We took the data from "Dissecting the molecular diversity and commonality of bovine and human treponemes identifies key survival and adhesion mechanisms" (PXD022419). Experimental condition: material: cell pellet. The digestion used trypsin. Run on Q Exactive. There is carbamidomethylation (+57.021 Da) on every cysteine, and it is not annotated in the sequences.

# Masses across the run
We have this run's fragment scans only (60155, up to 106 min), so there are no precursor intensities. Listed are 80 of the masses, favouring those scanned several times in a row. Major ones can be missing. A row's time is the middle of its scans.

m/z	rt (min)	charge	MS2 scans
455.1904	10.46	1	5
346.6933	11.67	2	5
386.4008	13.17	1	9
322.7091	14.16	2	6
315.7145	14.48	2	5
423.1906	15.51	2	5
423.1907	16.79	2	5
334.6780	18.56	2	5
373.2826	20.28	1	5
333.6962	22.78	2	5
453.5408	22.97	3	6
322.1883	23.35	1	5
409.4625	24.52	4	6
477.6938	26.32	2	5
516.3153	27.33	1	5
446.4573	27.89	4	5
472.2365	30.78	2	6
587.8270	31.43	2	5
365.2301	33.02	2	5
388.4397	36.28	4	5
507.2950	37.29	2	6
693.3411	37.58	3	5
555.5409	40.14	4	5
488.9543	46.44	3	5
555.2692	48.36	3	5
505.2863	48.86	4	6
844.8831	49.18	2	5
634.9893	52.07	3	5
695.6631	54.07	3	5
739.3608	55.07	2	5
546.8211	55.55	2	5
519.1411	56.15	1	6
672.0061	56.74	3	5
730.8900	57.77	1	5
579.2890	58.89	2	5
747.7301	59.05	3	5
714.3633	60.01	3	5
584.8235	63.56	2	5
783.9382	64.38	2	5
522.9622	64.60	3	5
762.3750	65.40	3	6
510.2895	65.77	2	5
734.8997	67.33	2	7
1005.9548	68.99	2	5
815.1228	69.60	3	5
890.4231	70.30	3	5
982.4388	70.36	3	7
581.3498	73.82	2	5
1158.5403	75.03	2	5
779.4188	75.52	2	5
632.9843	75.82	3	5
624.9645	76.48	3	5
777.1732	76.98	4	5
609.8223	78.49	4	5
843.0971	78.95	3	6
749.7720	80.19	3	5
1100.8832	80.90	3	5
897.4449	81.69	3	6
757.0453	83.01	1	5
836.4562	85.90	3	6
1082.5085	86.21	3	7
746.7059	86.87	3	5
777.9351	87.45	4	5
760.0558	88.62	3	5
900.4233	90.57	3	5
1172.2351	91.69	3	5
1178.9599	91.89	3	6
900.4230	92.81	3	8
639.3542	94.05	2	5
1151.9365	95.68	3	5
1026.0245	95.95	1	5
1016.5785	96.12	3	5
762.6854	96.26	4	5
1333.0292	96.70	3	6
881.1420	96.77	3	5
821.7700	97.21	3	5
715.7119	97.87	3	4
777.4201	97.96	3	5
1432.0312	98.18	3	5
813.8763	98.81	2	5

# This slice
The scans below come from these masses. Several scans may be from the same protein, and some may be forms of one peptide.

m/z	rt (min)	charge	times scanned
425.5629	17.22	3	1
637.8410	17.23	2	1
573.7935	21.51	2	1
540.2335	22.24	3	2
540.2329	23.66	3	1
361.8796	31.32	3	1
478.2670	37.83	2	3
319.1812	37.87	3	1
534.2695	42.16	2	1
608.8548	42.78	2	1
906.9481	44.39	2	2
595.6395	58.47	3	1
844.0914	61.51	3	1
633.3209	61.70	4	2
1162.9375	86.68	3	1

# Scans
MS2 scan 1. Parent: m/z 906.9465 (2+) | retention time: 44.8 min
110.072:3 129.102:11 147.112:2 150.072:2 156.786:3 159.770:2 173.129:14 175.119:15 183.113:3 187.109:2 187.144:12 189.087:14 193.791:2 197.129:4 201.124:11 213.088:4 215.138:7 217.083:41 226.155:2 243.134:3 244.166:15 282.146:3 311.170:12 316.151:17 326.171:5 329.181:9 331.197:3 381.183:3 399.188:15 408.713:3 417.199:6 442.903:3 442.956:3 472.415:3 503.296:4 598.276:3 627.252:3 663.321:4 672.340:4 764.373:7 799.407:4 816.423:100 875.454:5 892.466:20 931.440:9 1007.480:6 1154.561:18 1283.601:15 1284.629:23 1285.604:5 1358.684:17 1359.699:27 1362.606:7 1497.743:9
Fragment annotation: y1 +R at 175.12 | y5 at 663.32 | y6 +T at 764.37 | y7 +K at 892.47 | y8 +D at 1007.48 | y9 +F at 1154.56 | y10 +E at 1283.60 | y12 +TI at 1497.74 | b2 +SE at 217.08 | b3 +V at 316.15 | b4 +T at 417.20 | y7-NH3 at 875.45 | b4-H2O at 399.19 | a2 at 189.09 | internal TNL-H2O at 311.17 | internal TNL at 329.18 | internal KTT at 331.20
Shortlist:
1. SEVTIEFDKTTNLCR: 0.99

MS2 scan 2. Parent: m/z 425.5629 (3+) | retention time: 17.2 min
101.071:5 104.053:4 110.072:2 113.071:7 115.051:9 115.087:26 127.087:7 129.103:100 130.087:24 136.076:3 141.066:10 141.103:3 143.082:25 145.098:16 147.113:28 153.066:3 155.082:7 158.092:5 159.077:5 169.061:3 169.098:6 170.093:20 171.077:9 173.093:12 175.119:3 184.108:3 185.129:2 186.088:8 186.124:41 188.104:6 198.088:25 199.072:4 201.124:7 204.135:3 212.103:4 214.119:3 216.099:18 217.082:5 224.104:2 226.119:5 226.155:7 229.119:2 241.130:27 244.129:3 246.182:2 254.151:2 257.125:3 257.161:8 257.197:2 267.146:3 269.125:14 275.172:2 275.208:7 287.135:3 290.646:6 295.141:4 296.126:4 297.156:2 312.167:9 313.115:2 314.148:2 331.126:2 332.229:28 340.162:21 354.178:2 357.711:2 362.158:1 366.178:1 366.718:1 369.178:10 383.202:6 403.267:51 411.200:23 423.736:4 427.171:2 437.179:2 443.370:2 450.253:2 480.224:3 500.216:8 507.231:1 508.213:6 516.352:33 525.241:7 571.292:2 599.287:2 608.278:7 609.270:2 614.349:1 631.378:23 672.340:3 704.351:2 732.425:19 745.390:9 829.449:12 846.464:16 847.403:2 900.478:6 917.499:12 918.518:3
Fragment annotation: y1 +K at 147.11 | y2 +K at 275.21 | y3 +G at 332.23 | y4 +A at 403.27 | y5 +L at 516.35 | y6 +D at 631.38 | y7 +T at 732.43 | y7²⁺ at 366.72 | y8 +N at 846.46 | y8²⁺ at 423.74 | y9 +A at 917.50 | b2 +GG at 115.05 | b3 +T at 216.10 | b4 +A at 287.14 | y1-H2O at 129.10 | y1-NH3 at 130.09 | y2-H2O at 257.20 | y6-NH3 at 614.35 | y7-H2O²⁺ at 357.71 | y8-NH3 at 829.45 | y9-NH3 at 900.48 | y9-H2O²⁺ at 450.25 | b3-H2O at 198.09 | b4-H2O at 269.13 | b5-H2O at 340.16 | b6-H2O at 411.20 | b7-H2O at 525.24 | a3 at 188.10 | internal AA-CO at 115.09 | internal GT-H2O at 141.07 | internal AA at 143.08 | internal TA-CO at 145.10 | internal TA-H2O at 155.08 | internal AN-CO at 158.09 | internal GT at 159.08 | internal TA at 173.09 | internal LA at 185.13 | internal AN at 186.09 | internal GK at 186.12 | internal TD-H2O at 199.07 | internal DL-CO at 201.12 | internal AAA at 214.12 | internal TD at 217.08 | internal TAA-H2O at 226.12 | internal DL at 229.12 | internal TAA at 244.13 | internal AAN at 257.13 | internal AGK at 257.16 | internal NTD-H2O at 313.12 | internal NTD at 331.13
Shortlist:
1. GGTAAANTDLAGKK: 0.99

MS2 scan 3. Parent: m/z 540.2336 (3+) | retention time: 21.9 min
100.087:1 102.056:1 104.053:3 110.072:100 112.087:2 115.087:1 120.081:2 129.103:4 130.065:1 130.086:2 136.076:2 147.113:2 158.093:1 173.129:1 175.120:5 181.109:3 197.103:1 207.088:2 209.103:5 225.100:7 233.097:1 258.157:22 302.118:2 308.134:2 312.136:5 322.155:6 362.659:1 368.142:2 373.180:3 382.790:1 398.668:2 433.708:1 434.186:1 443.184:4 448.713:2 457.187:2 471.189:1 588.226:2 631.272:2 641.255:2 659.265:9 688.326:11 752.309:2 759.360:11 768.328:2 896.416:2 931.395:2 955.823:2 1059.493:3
Fragment annotation: y1 +R at 175.12 | y2 +M(ox) at 322.16 | b2 +HS at 225.10 | b4 +TM at 457.19 | b5 +M at 588.23 | b6 +A at 659.27 | b7²⁺ +H at 398.67 | b8²⁺ +A at 434.19 | y1-NH3 at 158.09 | y2-CH4SO at 258.16 | y6-CH4SO at 688.33 | y7-CH4SO at 759.36 | b2-H2O at 207.09 | b3-H2O at 308.13 | b6-H2O at 641.26 | a2 at 197.10 | a6 at 631.27 | internal AH-CO at 181.11 | internal AH at 209.10 | internal TM at 233.10 | internal MMAH at 471.19 | imm. M at 104.05 | imm. H at 110.07 | imm. R-NH3 at 112.09
Shortlist:
1. HSTMMAHATVDDM(ox)R: 0.99

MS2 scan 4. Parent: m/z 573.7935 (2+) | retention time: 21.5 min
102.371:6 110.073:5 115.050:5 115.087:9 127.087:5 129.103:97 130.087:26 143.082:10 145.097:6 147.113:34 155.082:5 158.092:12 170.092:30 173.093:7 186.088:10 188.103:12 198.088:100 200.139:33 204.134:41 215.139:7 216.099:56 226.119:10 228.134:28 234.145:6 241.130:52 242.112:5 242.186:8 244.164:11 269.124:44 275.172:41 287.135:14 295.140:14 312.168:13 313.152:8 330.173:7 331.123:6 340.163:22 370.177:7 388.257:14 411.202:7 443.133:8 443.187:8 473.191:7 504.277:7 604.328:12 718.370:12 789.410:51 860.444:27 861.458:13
Against scan 2, the neutral mass is about 128.09 Da lighter. Shared peaks include that scan's b2, b3, b4 and y1. Moved by the same mass: scan 2's y3 to 204.13 (y2 here), y4 to 275.17 (y3 here), y5 to 388.26 (y4 here), y7 to 604.33 (y6 here), y8 to 718.37 (y7 here).
Fragment annotation: y1 +K at 147.11 | y2 +G at 204.13 | y3 +A at 275.17 | y4 +L at 388.26 | y6 +TD at 604.33 | y7 +N at 718.37 | y8 +A at 789.41 | y9 +A at 860.44 | b2 +GG at 115.05 | b3 +T at 216.10 | b4 +A at 287.14 | y1-H2O at 129.10 | y1-NH3 at 130.09 | b3-H2O at 198.09 | b4-H2O at 269.12 | b5-H2O at 340.16 | b6-H2O at 411.20 | a3 at 188.10 | internal AA-CO at 115.09 | internal AA at 143.08 | internal TA-CO at 145.10 | internal TA-H2O at 155.08 | internal AN-CO at 158.09 | internal TA at 173.09 | internal AN at 186.09 | internal NTD at 331.12
Shortlist:
1. GGTAAANTDLAGK: 0.99

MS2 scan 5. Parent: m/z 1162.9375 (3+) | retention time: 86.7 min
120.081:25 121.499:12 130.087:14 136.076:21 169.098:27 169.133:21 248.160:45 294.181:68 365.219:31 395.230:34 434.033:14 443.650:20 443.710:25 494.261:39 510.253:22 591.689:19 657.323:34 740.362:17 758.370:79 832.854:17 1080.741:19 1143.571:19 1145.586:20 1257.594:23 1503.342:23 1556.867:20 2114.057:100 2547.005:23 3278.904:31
Fragment annotation: y2 +TK at 248.16 | y3 +F at 395.23 | y4 +D at 510.25 | y5 +F at 657.32 | y6 +T at 758.37 | y10 at 1143.57 | y11 +N at 1257.59 | y19 at 2114.06 | y1-NH3 at 130.09 | y6-H2O at 740.36 | internal PA at 169.10 | internal PPV at 294.18 | internal APPV at 365.22 | internal PPVAE at 494.26 | imm. F at 120.08 | imm. Y at 136.08
Shortlist:
1. FLSQGFAEVILPAPPVAEYTVNGNTITFDFTK: 0.90

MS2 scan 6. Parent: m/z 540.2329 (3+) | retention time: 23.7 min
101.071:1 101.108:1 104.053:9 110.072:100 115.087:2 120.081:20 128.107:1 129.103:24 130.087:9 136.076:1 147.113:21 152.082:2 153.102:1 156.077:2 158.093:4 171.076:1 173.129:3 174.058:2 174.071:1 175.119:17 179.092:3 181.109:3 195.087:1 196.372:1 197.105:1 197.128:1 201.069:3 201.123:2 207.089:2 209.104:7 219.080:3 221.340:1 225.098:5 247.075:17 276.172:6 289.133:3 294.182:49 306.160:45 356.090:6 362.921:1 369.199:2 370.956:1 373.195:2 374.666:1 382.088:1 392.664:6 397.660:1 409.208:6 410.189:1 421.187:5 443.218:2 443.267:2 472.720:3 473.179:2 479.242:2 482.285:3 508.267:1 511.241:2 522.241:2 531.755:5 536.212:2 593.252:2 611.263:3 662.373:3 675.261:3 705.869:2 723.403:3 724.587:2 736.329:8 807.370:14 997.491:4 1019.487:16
Fragment annotation: y1 +R at 175.12 | y2 +M at 306.16 | y3 +D at 421.19 | y4 +D at 536.21 | y6 +TV at 736.33 | y7 +A at 807.37 | y8²⁺ +H at 472.72 | b2 +HS at 225.10 | b4 +TM(ox) at 473.18 | b6 +MA at 675.26 | y1-NH3 at 158.09 | y2-NH3 at 289.13 | b2-H2O at 207.09 | b6-CH4SO at 611.26 | b7-H2O²⁺ at 397.66 | a2 at 197.11 | internal TV-CO at 173.13 | internal AH-CO at 181.11 | internal TV at 201.12 | internal AH at 209.10 | internal DM-CO at 219.08 | internal DM at 247.08 | imm. M at 104.05 | imm. H at 110.07
Shortlist:
1. HSTM(ox)MAHATVDDMR: 0.85
2. HSTMM(ox)AHATVDDMR: 0.15

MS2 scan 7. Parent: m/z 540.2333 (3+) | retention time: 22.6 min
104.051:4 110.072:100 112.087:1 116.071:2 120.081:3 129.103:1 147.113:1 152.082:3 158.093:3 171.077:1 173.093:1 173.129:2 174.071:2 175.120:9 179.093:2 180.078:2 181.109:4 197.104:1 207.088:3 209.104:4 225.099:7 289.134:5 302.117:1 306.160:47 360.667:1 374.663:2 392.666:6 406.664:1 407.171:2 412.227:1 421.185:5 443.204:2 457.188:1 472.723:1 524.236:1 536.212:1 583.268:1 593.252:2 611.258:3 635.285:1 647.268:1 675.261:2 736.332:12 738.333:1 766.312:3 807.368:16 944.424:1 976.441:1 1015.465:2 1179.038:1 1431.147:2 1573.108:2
Same precursor as scan 3. A modification may sit on another residue here, which would move the fragments between the two sites. Recurring here: scan 3's b2, b4 and y1.
Fragment annotation: y1 +R at 175.12 | y2 +M at 306.16 | y3 +D at 421.19 | y4 +D at 536.21 | y5 +V at 635.29 | y6 +T at 736.33 | y7 +A at 807.37 | y8 +H at 944.42 | y8²⁺ at 472.72 | y9 +A at 1015.47 | y11²⁺ +MM(ox) at 647.27 | b2 +HS at 225.10 | b4 +TM at 457.19 | b6 +M(ox)A at 675.26 | b7²⁺ +H at 406.66 | y1-NH3 at 158.09 | y2-NH3 at 289.13 | b2-H2O at 207.09 | b6-CH4SO at 611.26 | a2 at 197.10 | internal AT at 173.09 | internal AH-CO at 181.11 | internal AH at 209.10 | imm. M at 104.05 | imm. H at 110.07 | imm. R-NH3 at 112.09
Shortlist:
1. HSTMM(ox)AHATVDDMR: 0.95
2. HSTM(ox)MAHATVDDMR: 0.05

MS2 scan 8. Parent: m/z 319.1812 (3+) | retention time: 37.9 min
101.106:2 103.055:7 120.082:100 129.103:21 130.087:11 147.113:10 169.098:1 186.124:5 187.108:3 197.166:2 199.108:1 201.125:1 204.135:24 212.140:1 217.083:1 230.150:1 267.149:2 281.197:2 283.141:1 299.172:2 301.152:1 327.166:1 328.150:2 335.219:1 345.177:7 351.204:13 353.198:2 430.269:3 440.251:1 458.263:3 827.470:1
Fragment annotation: y1 +K at 147.11 | y2 +G at 204.14 | y3 +F at 351.20 | b2 +KT at 230.15 | b3 +D at 345.18 | b4 +L at 458.26 | y1-H2O at 129.10 | y1-NH3 at 130.09 | y2-H2O at 186.12 | y2-NH3 at 187.11 | b2-H2O at 212.14 | b3-H2O at 327.17 | b3-NH3 at 328.15 | b4-H2O at 440.25 | a1 at 101.11 | a4 at 430.27 | internal TD at 217.08 | imm. F at 120.08
Shortlist:
1. KTDLFFGK: 0.99

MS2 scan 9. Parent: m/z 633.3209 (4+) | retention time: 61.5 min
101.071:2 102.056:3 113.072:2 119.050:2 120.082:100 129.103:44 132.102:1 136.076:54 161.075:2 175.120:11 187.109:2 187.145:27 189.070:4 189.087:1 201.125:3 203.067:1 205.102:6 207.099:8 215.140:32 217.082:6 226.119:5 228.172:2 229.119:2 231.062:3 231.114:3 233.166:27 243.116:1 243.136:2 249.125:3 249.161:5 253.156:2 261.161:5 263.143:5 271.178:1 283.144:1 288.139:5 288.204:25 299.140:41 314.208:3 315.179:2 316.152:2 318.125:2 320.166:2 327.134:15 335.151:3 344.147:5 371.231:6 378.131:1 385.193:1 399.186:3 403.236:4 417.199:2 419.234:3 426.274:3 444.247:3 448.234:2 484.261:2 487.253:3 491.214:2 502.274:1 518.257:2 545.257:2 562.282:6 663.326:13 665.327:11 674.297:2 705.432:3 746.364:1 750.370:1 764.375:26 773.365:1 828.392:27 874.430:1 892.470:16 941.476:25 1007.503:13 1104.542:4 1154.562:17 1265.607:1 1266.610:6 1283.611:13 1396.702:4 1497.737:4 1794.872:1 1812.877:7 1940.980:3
Compared with scan 1, this peptide measures about 717.38 Da heavier. Recurring here: scan 1's y1, y5, y6, y7, y8, y9, y10 and y12.
Fragment annotation: y1 +R at 175.12 | y2 +C at 335.15 | y3 +L at 448.23 | y4 +N at 562.28 | y5 +T at 663.33 | y6 +T at 764.38 | y7 +K at 892.47 | y8 +D at 1007.50 | y9 +F at 1154.56 | y10 +E at 1283.61 | y11 +I at 1396.70 | y12 +T at 1497.74 | y15 +SEV at 1812.88 | y16 +K at 1940.98 | b2 +FL at 261.16 | b4 +DD at 491.21 | y2-NH3 at 318.13 | y4-NH3 at 545.26 | y6-H2O at 746.36 | y10-H2O at 1265.61 | y15-H2O at 1794.87 | a2 at 233.17 | internal VTI at 314.21 | internal SEV at 316.15 | internal LDD at 344.15 | internal SEVT at 417.20 | internal VKSE at 444.25 | imm. E at 102.06 | imm. F at 120.08
Shortlist:
1. FLDDVKSEVTIEFDKTTNLCR: 0.99
Another precursor seems to contribute: YYIYFDDLR, charge 2, m/z 634.31; its peaks: y2 at 288.20 | b2 at 327.13 | y4 at 518.26 | y5 at 665.33 | y6 at 828.39 | y7 at 941.48 | y8 at 1104.54

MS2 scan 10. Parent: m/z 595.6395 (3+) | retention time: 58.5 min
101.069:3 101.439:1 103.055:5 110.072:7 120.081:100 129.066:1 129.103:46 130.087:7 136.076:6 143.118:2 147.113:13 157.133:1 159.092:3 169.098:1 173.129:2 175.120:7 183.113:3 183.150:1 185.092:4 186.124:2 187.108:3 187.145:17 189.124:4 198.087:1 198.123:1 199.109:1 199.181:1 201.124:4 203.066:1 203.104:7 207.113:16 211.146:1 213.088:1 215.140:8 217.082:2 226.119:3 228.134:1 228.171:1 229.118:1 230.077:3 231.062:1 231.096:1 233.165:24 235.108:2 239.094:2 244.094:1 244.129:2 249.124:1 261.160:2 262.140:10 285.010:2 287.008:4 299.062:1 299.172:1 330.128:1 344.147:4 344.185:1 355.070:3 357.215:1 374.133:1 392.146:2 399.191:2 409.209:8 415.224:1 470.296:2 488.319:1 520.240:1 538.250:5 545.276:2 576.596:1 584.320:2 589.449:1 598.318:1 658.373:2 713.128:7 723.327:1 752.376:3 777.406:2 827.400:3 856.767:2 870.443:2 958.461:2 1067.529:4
Against scan 9, this peptide measures about 745.36 Da lighter. Recurring here: that scan's b2. Moved by the same mass: scan 9's y7 to 147.11 (y1 here), y8 to 262.14 (y2 here), y9 to 409.21 (y3 here), y10 to 538.25 (y4 here), y12 to 752.38 (y6 here).
Fragment annotation: y1 +K at 147.11 | y2 +D at 262.14 | y3 +F at 409.21 | y4 +E at 538.25 | y6 +TI at 752.38 | y9 +SEV at 1067.53 | y10²⁺ +K at 598.32 | b2 +FL at 261.16 | y1-H2O at 129.10 | y1-NH3 at 130.09 | y2-H2O at 244.13 | y4-H2O at 520.24 | a2 at 233.17 | internal VT-CO at 173.13 | internal VT-H2O at 183.11 | internal TI-CO at 187.15 | internal VT at 201.12 | internal DD-CO at 203.07 | internal TI at 215.14 | internal SE at 217.08 | internal VK at 228.17 | internal LD at 229.12 | internal DD at 231.06 | internal DDV at 330.13 | internal LDD at 344.15 | internal TIE at 344.19 | internal EFD-H2O at 374.13 | internal EFD at 392.15 | imm. F at 120.08
Shortlist:
1. FLDDVKSEVTIEFDK: 0.99

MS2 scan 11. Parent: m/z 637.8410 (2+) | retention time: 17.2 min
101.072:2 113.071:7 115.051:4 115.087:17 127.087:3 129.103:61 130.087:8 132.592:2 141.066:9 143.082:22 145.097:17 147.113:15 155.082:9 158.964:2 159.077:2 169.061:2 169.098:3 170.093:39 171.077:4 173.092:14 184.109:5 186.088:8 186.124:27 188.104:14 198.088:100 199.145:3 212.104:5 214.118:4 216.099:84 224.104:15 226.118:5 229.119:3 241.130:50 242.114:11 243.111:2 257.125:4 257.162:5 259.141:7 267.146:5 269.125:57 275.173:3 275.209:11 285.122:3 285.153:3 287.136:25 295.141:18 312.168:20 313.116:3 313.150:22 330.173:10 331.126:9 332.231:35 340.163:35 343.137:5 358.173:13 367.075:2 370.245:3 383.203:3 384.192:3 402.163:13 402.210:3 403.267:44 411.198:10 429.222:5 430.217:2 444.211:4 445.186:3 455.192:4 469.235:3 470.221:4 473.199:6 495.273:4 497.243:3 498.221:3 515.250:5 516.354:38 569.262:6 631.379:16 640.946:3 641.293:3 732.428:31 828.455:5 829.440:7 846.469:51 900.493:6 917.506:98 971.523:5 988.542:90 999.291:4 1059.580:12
Same neutral mass as scan 2, at another charge and at about the same time. Recurring here: that scan's y2, y3, y4, y5, y6, y7, y8 and y9.
Fragment annotation: y1 +K at 147.11 | y2 +K at 275.21 | y3 +G at 332.23 | y4 +A at 403.27 | y5 +L at 516.35 | y6 +D at 631.38 | y7 +T at 732.43 | y8 +N at 846.47 | y9 +A at 917.51 | y10 +A at 988.54 | y11 +A at 1059.58 | b2 +GG at 115.05 | b3 +T at 216.10 | b4 +A at 287.14 | b5 +A at 358.17 | y1-H2O at 129.10 | y1-NH3 at 130.09 | y8-H2O at 828.46 | y8-NH3 at 829.44 | y10-NH3 at 971.52 | b3-H2O at 198.09 | b4-H2O at 269.13 | b5-H2O at 340.16 | b6-H2O at 411.20 | a3 at 188.10 | a4 at 259.14 | internal AA-CO at 115.09 | internal GT-H2O at 141.07 | internal AA at 143.08 | internal TA-CO at 145.10 | internal TA-H2O at 155.08 | internal GT at 159.08 | internal TA at 173.09 | internal AN at 186.09 | internal GK at 186.12 | internal AAA at 214.12 | internal DL at 229.12 | internal AAN at 257.13 | internal AGK at 257.16 | internal NTD-H2O at 313.12 | internal NTD at 331.13 | internal LAGK at 370.25 | internal ANTD at 402.16 | internal NTDL at 444.21
Shortlist:
1. GGTAAANTDLAGKK: 0.99

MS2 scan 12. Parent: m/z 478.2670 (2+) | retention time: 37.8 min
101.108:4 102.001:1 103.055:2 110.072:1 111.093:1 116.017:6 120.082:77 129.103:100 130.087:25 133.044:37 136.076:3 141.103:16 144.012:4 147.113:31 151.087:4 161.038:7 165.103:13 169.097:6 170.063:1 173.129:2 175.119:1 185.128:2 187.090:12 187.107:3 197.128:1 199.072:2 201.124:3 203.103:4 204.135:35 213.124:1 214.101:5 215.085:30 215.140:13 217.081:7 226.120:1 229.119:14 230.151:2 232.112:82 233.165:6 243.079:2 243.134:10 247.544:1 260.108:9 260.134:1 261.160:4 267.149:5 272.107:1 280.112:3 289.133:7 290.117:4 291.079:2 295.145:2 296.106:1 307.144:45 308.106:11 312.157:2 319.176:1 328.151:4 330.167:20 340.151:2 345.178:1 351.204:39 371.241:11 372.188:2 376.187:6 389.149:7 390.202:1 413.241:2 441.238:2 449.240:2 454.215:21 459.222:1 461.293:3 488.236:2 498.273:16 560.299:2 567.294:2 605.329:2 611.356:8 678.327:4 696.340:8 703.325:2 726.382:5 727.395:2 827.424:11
Same neutral mass as scan 8, at another charge and at about the same time. The peaks in common include scan 8's b2, b3, y1, y2 and y3.
Fragment annotation: y1 +K at 147.11 | y2 +G at 204.14 | y3 +F at 351.20 | y4 +F at 498.27 | y5 +L at 611.36 | y6 +D at 726.38 | y7 +T at 827.42 | b2 +KT at 230.15 | b3 +D at 345.18 | b5 +LF at 605.33 | y1-H2O at 129.10 | y1-NH3 at 130.09 | y2-NH3 at 187.11 | b2-NH3 at 213.12 | b3-NH3 at 328.15 | b4-NH3 at 441.24 | a1 at 101.11 | internal TDL-H2O at 312.16 | internal TDL at 330.17 | internal DLF at 376.19 | imm. F at 120.08
Shortlist:
1. KTDLFFGK: 0.99

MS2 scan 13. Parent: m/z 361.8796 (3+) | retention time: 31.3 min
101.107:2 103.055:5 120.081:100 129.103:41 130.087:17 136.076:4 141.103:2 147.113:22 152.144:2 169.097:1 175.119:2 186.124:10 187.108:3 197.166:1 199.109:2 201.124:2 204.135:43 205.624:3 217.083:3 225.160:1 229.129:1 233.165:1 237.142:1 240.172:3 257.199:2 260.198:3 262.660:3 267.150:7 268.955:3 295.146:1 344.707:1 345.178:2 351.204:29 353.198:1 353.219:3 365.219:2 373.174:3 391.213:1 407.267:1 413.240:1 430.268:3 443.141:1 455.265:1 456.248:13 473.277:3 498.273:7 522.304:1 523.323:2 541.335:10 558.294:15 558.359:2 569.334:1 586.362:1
Against scan 8, this peptide measures about 128.10 Da heavier. The peaks in common include scan 8's y1, y2 and y3. Shifted by that mass: that scan's b3 to 473.28 (b4 here), b4 to 586.36 (b5 here).
Fragment annotation: y1 +K at 147.11 | y2 +G at 204.14 | y3 +F at 351.20 | y4 +F at 498.27 | b2 +KK at 257.20 | b2²⁺ at 129.10 | b4 +TD at 473.28 | b4²⁺ at 237.14 | b5 +L at 586.36 | y1-NH3 at 130.09 | y2-H2O at 186.12 | y2-NH3 at 187.11 | b2-NH3 at 240.17 | b4-H2O at 455.27 | b4-NH3 at 456.25 | b5-NH3 at 569.33 | a1 at 101.11 | a5 at 558.36 | internal TD at 217.08 | internal FF-CO at 267.15 | internal FF at 295.15 | internal KTD at 345.18 | imm. F at 120.08
Shortlist:
1. KKTDLFFGK: 0.99

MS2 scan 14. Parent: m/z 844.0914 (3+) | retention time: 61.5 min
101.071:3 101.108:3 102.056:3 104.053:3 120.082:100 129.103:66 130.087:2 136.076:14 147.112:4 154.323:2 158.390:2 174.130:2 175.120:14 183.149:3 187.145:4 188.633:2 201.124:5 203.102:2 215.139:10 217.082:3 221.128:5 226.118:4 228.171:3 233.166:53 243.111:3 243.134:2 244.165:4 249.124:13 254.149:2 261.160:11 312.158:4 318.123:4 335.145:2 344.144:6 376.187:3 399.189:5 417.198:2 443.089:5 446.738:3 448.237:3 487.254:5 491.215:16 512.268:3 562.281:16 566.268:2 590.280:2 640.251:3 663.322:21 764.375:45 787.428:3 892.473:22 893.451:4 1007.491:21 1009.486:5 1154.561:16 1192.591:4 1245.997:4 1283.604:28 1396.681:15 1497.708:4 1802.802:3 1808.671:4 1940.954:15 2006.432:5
Same neutral mass as scan 9, in a different charge state and at about the same time. Recurring here: scan 9's y6, y7, y8, y9, y10, y11, y12 and y16.
Fragment annotation: y1 +R at 175.12 | y2 +C at 335.15 | y3 +L at 448.24 | y4 +N at 562.28 | y5 +T at 663.32 | y6 +T at 764.38 | y7 +K at 892.47 | y7²⁺ at 446.74 | y8 +D at 1007.49 | y9 +F at 1154.56 | y10 +E at 1283.60 | y11 +I at 1396.68 | y12 +T at 1497.71 | y16 at 1940.95 | b2 +FL at 261.16 | b3 +D at 376.19 | b4 +D at 491.22 | b5 +V at 590.28 | y2-NH3 at 318.12 | a2 at 233.17 | internal TI-CO at 187.15 | internal VT at 201.12 | internal TT at 203.10 | internal TI at 215.14 | internal SE at 217.08 | internal VK at 228.17 | internal IE at 243.13 | internal LDD at 344.14 | internal SEVT at 417.20 | imm. K at 101.11 | imm. E at 102.06 | imm. F at 120.08
Shortlist:
1. FLDDVKSEVTIEFDKTTNLCR: 0.99

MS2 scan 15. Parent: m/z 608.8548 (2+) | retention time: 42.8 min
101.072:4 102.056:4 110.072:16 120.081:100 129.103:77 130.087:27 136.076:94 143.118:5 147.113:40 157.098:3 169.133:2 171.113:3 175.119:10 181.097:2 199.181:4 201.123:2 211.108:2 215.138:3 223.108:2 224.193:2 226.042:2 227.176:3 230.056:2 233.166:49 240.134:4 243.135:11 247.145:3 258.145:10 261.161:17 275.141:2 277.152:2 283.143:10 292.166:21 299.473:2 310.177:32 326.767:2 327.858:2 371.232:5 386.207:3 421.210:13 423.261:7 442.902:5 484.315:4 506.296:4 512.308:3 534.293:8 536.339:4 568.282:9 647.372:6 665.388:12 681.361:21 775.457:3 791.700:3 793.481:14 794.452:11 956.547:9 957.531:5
Fragment annotation: y1 +K at 147.11 | y2 +Y at 310.18 | y3 +I at 423.26 | y5 +EI at 665.39 | y6 +K at 793.48 | y7 +Y at 956.55 | b2 +IF at 261.16 | b5 +YKE at 681.36 | b6 +I at 794.45 | y1-H2O at 129.10 | y1-NH3 at 130.09 | y2-H2O at 292.17 | y5-H2O at 647.37 | a2 at 233.17 | internal II-CO at 199.18 | internal EI-CO at 215.14 | internal II at 227.18 | internal KE-H2O at 240.13 | internal EI at 243.14 | internal KE at 258.15 | internal KEI at 371.23 | internal YKE at 421.21 | internal KEII at 484.32 | internal YKEI at 534.29 | internal FYKE at 568.28 | imm. E at 102.06 | imm. F at 120.08 | imm. Y at 136.08
Shortlist:
1. IFYKEIIYK: 0.99

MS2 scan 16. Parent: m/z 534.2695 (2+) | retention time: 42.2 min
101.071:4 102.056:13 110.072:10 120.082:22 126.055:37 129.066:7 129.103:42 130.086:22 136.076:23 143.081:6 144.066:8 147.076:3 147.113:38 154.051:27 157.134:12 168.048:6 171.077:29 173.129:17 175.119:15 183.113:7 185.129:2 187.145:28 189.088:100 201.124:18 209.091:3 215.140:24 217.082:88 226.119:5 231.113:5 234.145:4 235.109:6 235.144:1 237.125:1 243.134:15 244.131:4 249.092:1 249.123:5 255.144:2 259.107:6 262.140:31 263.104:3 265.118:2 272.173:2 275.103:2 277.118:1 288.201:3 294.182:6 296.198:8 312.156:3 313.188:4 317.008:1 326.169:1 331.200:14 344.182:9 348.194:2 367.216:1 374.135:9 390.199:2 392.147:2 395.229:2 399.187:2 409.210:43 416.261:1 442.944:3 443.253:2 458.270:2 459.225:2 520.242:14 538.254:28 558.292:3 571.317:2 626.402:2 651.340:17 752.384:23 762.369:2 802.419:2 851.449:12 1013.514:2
Compared with scan 10, this peptide measures about 717.37 Da lighter. The peaks in common include scan 10's y1, y2, y3, y4 and y6.
Fragment annotation: y1 +K at 147.11 | y2 +D at 262.14 | y3 +F at 409.21 | y4 +E at 538.25 | y5 +I at 651.34 | y5²⁺ at 326.17 | y6 +T at 752.38 | y7 +V at 851.45 | b2 +SE at 217.08 | y1-H2O at 129.10 | y1-NH3 at 130.09 | y2-H2O at 244.13 | y4-H2O at 520.24 | b4-H2O at 399.19 | a2 at 189.09 | internal VT-CO at 173.13 | internal VT-H2O at 183.11 | internal TI-CO at 187.15 | internal VT at 201.12 | internal TI at 215.14 | internal FD-CO at 235.11 | internal IE at 243.13 | internal EF-CO at 249.12 | internal EF-H2O at 259.11 | internal FD at 263.10 | internal EF at 277.12 | internal TIE at 344.18 | internal EFD-H2O at 374.14 | internal EFD at 392.15 | internal EVTI at 443.25 | imm. E at 102.06 | imm. F at 120.08
Shortlist:
1. SEVTIEFDK: 0.99

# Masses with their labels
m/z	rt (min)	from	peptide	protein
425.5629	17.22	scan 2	GGTAAANTDLAGKK	Lipoprotein (A0A0B7GT70)
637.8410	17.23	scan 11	GGTAAANTDLAGKK	Lipoprotein (A0A0B7GT70)
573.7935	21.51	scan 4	GGTAAANTDLAGK	Lipoprotein (A0A0B7GT70)
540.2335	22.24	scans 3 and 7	HSTMMAHATVDDM(ox)R	Lipoprotein (A0A0B7GT70)
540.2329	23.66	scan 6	HSTM(ox)MAHATVDDMR (site uncertain)	Lipoprotein (A0A0B7GT70)
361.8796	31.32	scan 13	KKTDLFFGK	Lipoprotein (A0A0B7GT70)
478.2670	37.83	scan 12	KTDLFFGK	Lipoprotein (A0A0B7GT70)
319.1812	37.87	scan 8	KTDLFFGK	Lipoprotein (A0A0B7GT70)
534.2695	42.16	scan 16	SEVTIEFDK	Lipoprotein (A0A0B7GT70)
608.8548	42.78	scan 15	IFYKEIIYK	Lipoprotein (A0A0B7GT70)
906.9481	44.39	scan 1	SEVTIEFDKTTNLCR	Lipoprotein (A0A0B7GT70)
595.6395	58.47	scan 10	FLDDVKSEVTIEFDK	Lipoprotein (A0A0B7GT70)
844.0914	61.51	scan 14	FLDDVKSEVTIEFDKTTNLCR	Lipoprotein (A0A0B7GT70)
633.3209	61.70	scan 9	FLDDVKSEVTIEFDKTTNLCR	Lipoprotein (A0A0B7GT70)
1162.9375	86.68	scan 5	FLSQGFAEVILPAPPVAEYTVNGNTITFDFTK	Lipoprotein (A0A0B7GT70)

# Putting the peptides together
- Scans 1, 2, 3, 4, 5, 6, 7, 8, 9, 10, 11, 12, 13, 14, 15 and 16: 11 peptides of Lipoprotein (TPHV1_20210, A0A0B7GT70, Treponema phagedenis). These scans cover residues 51-149 of its 242 residues.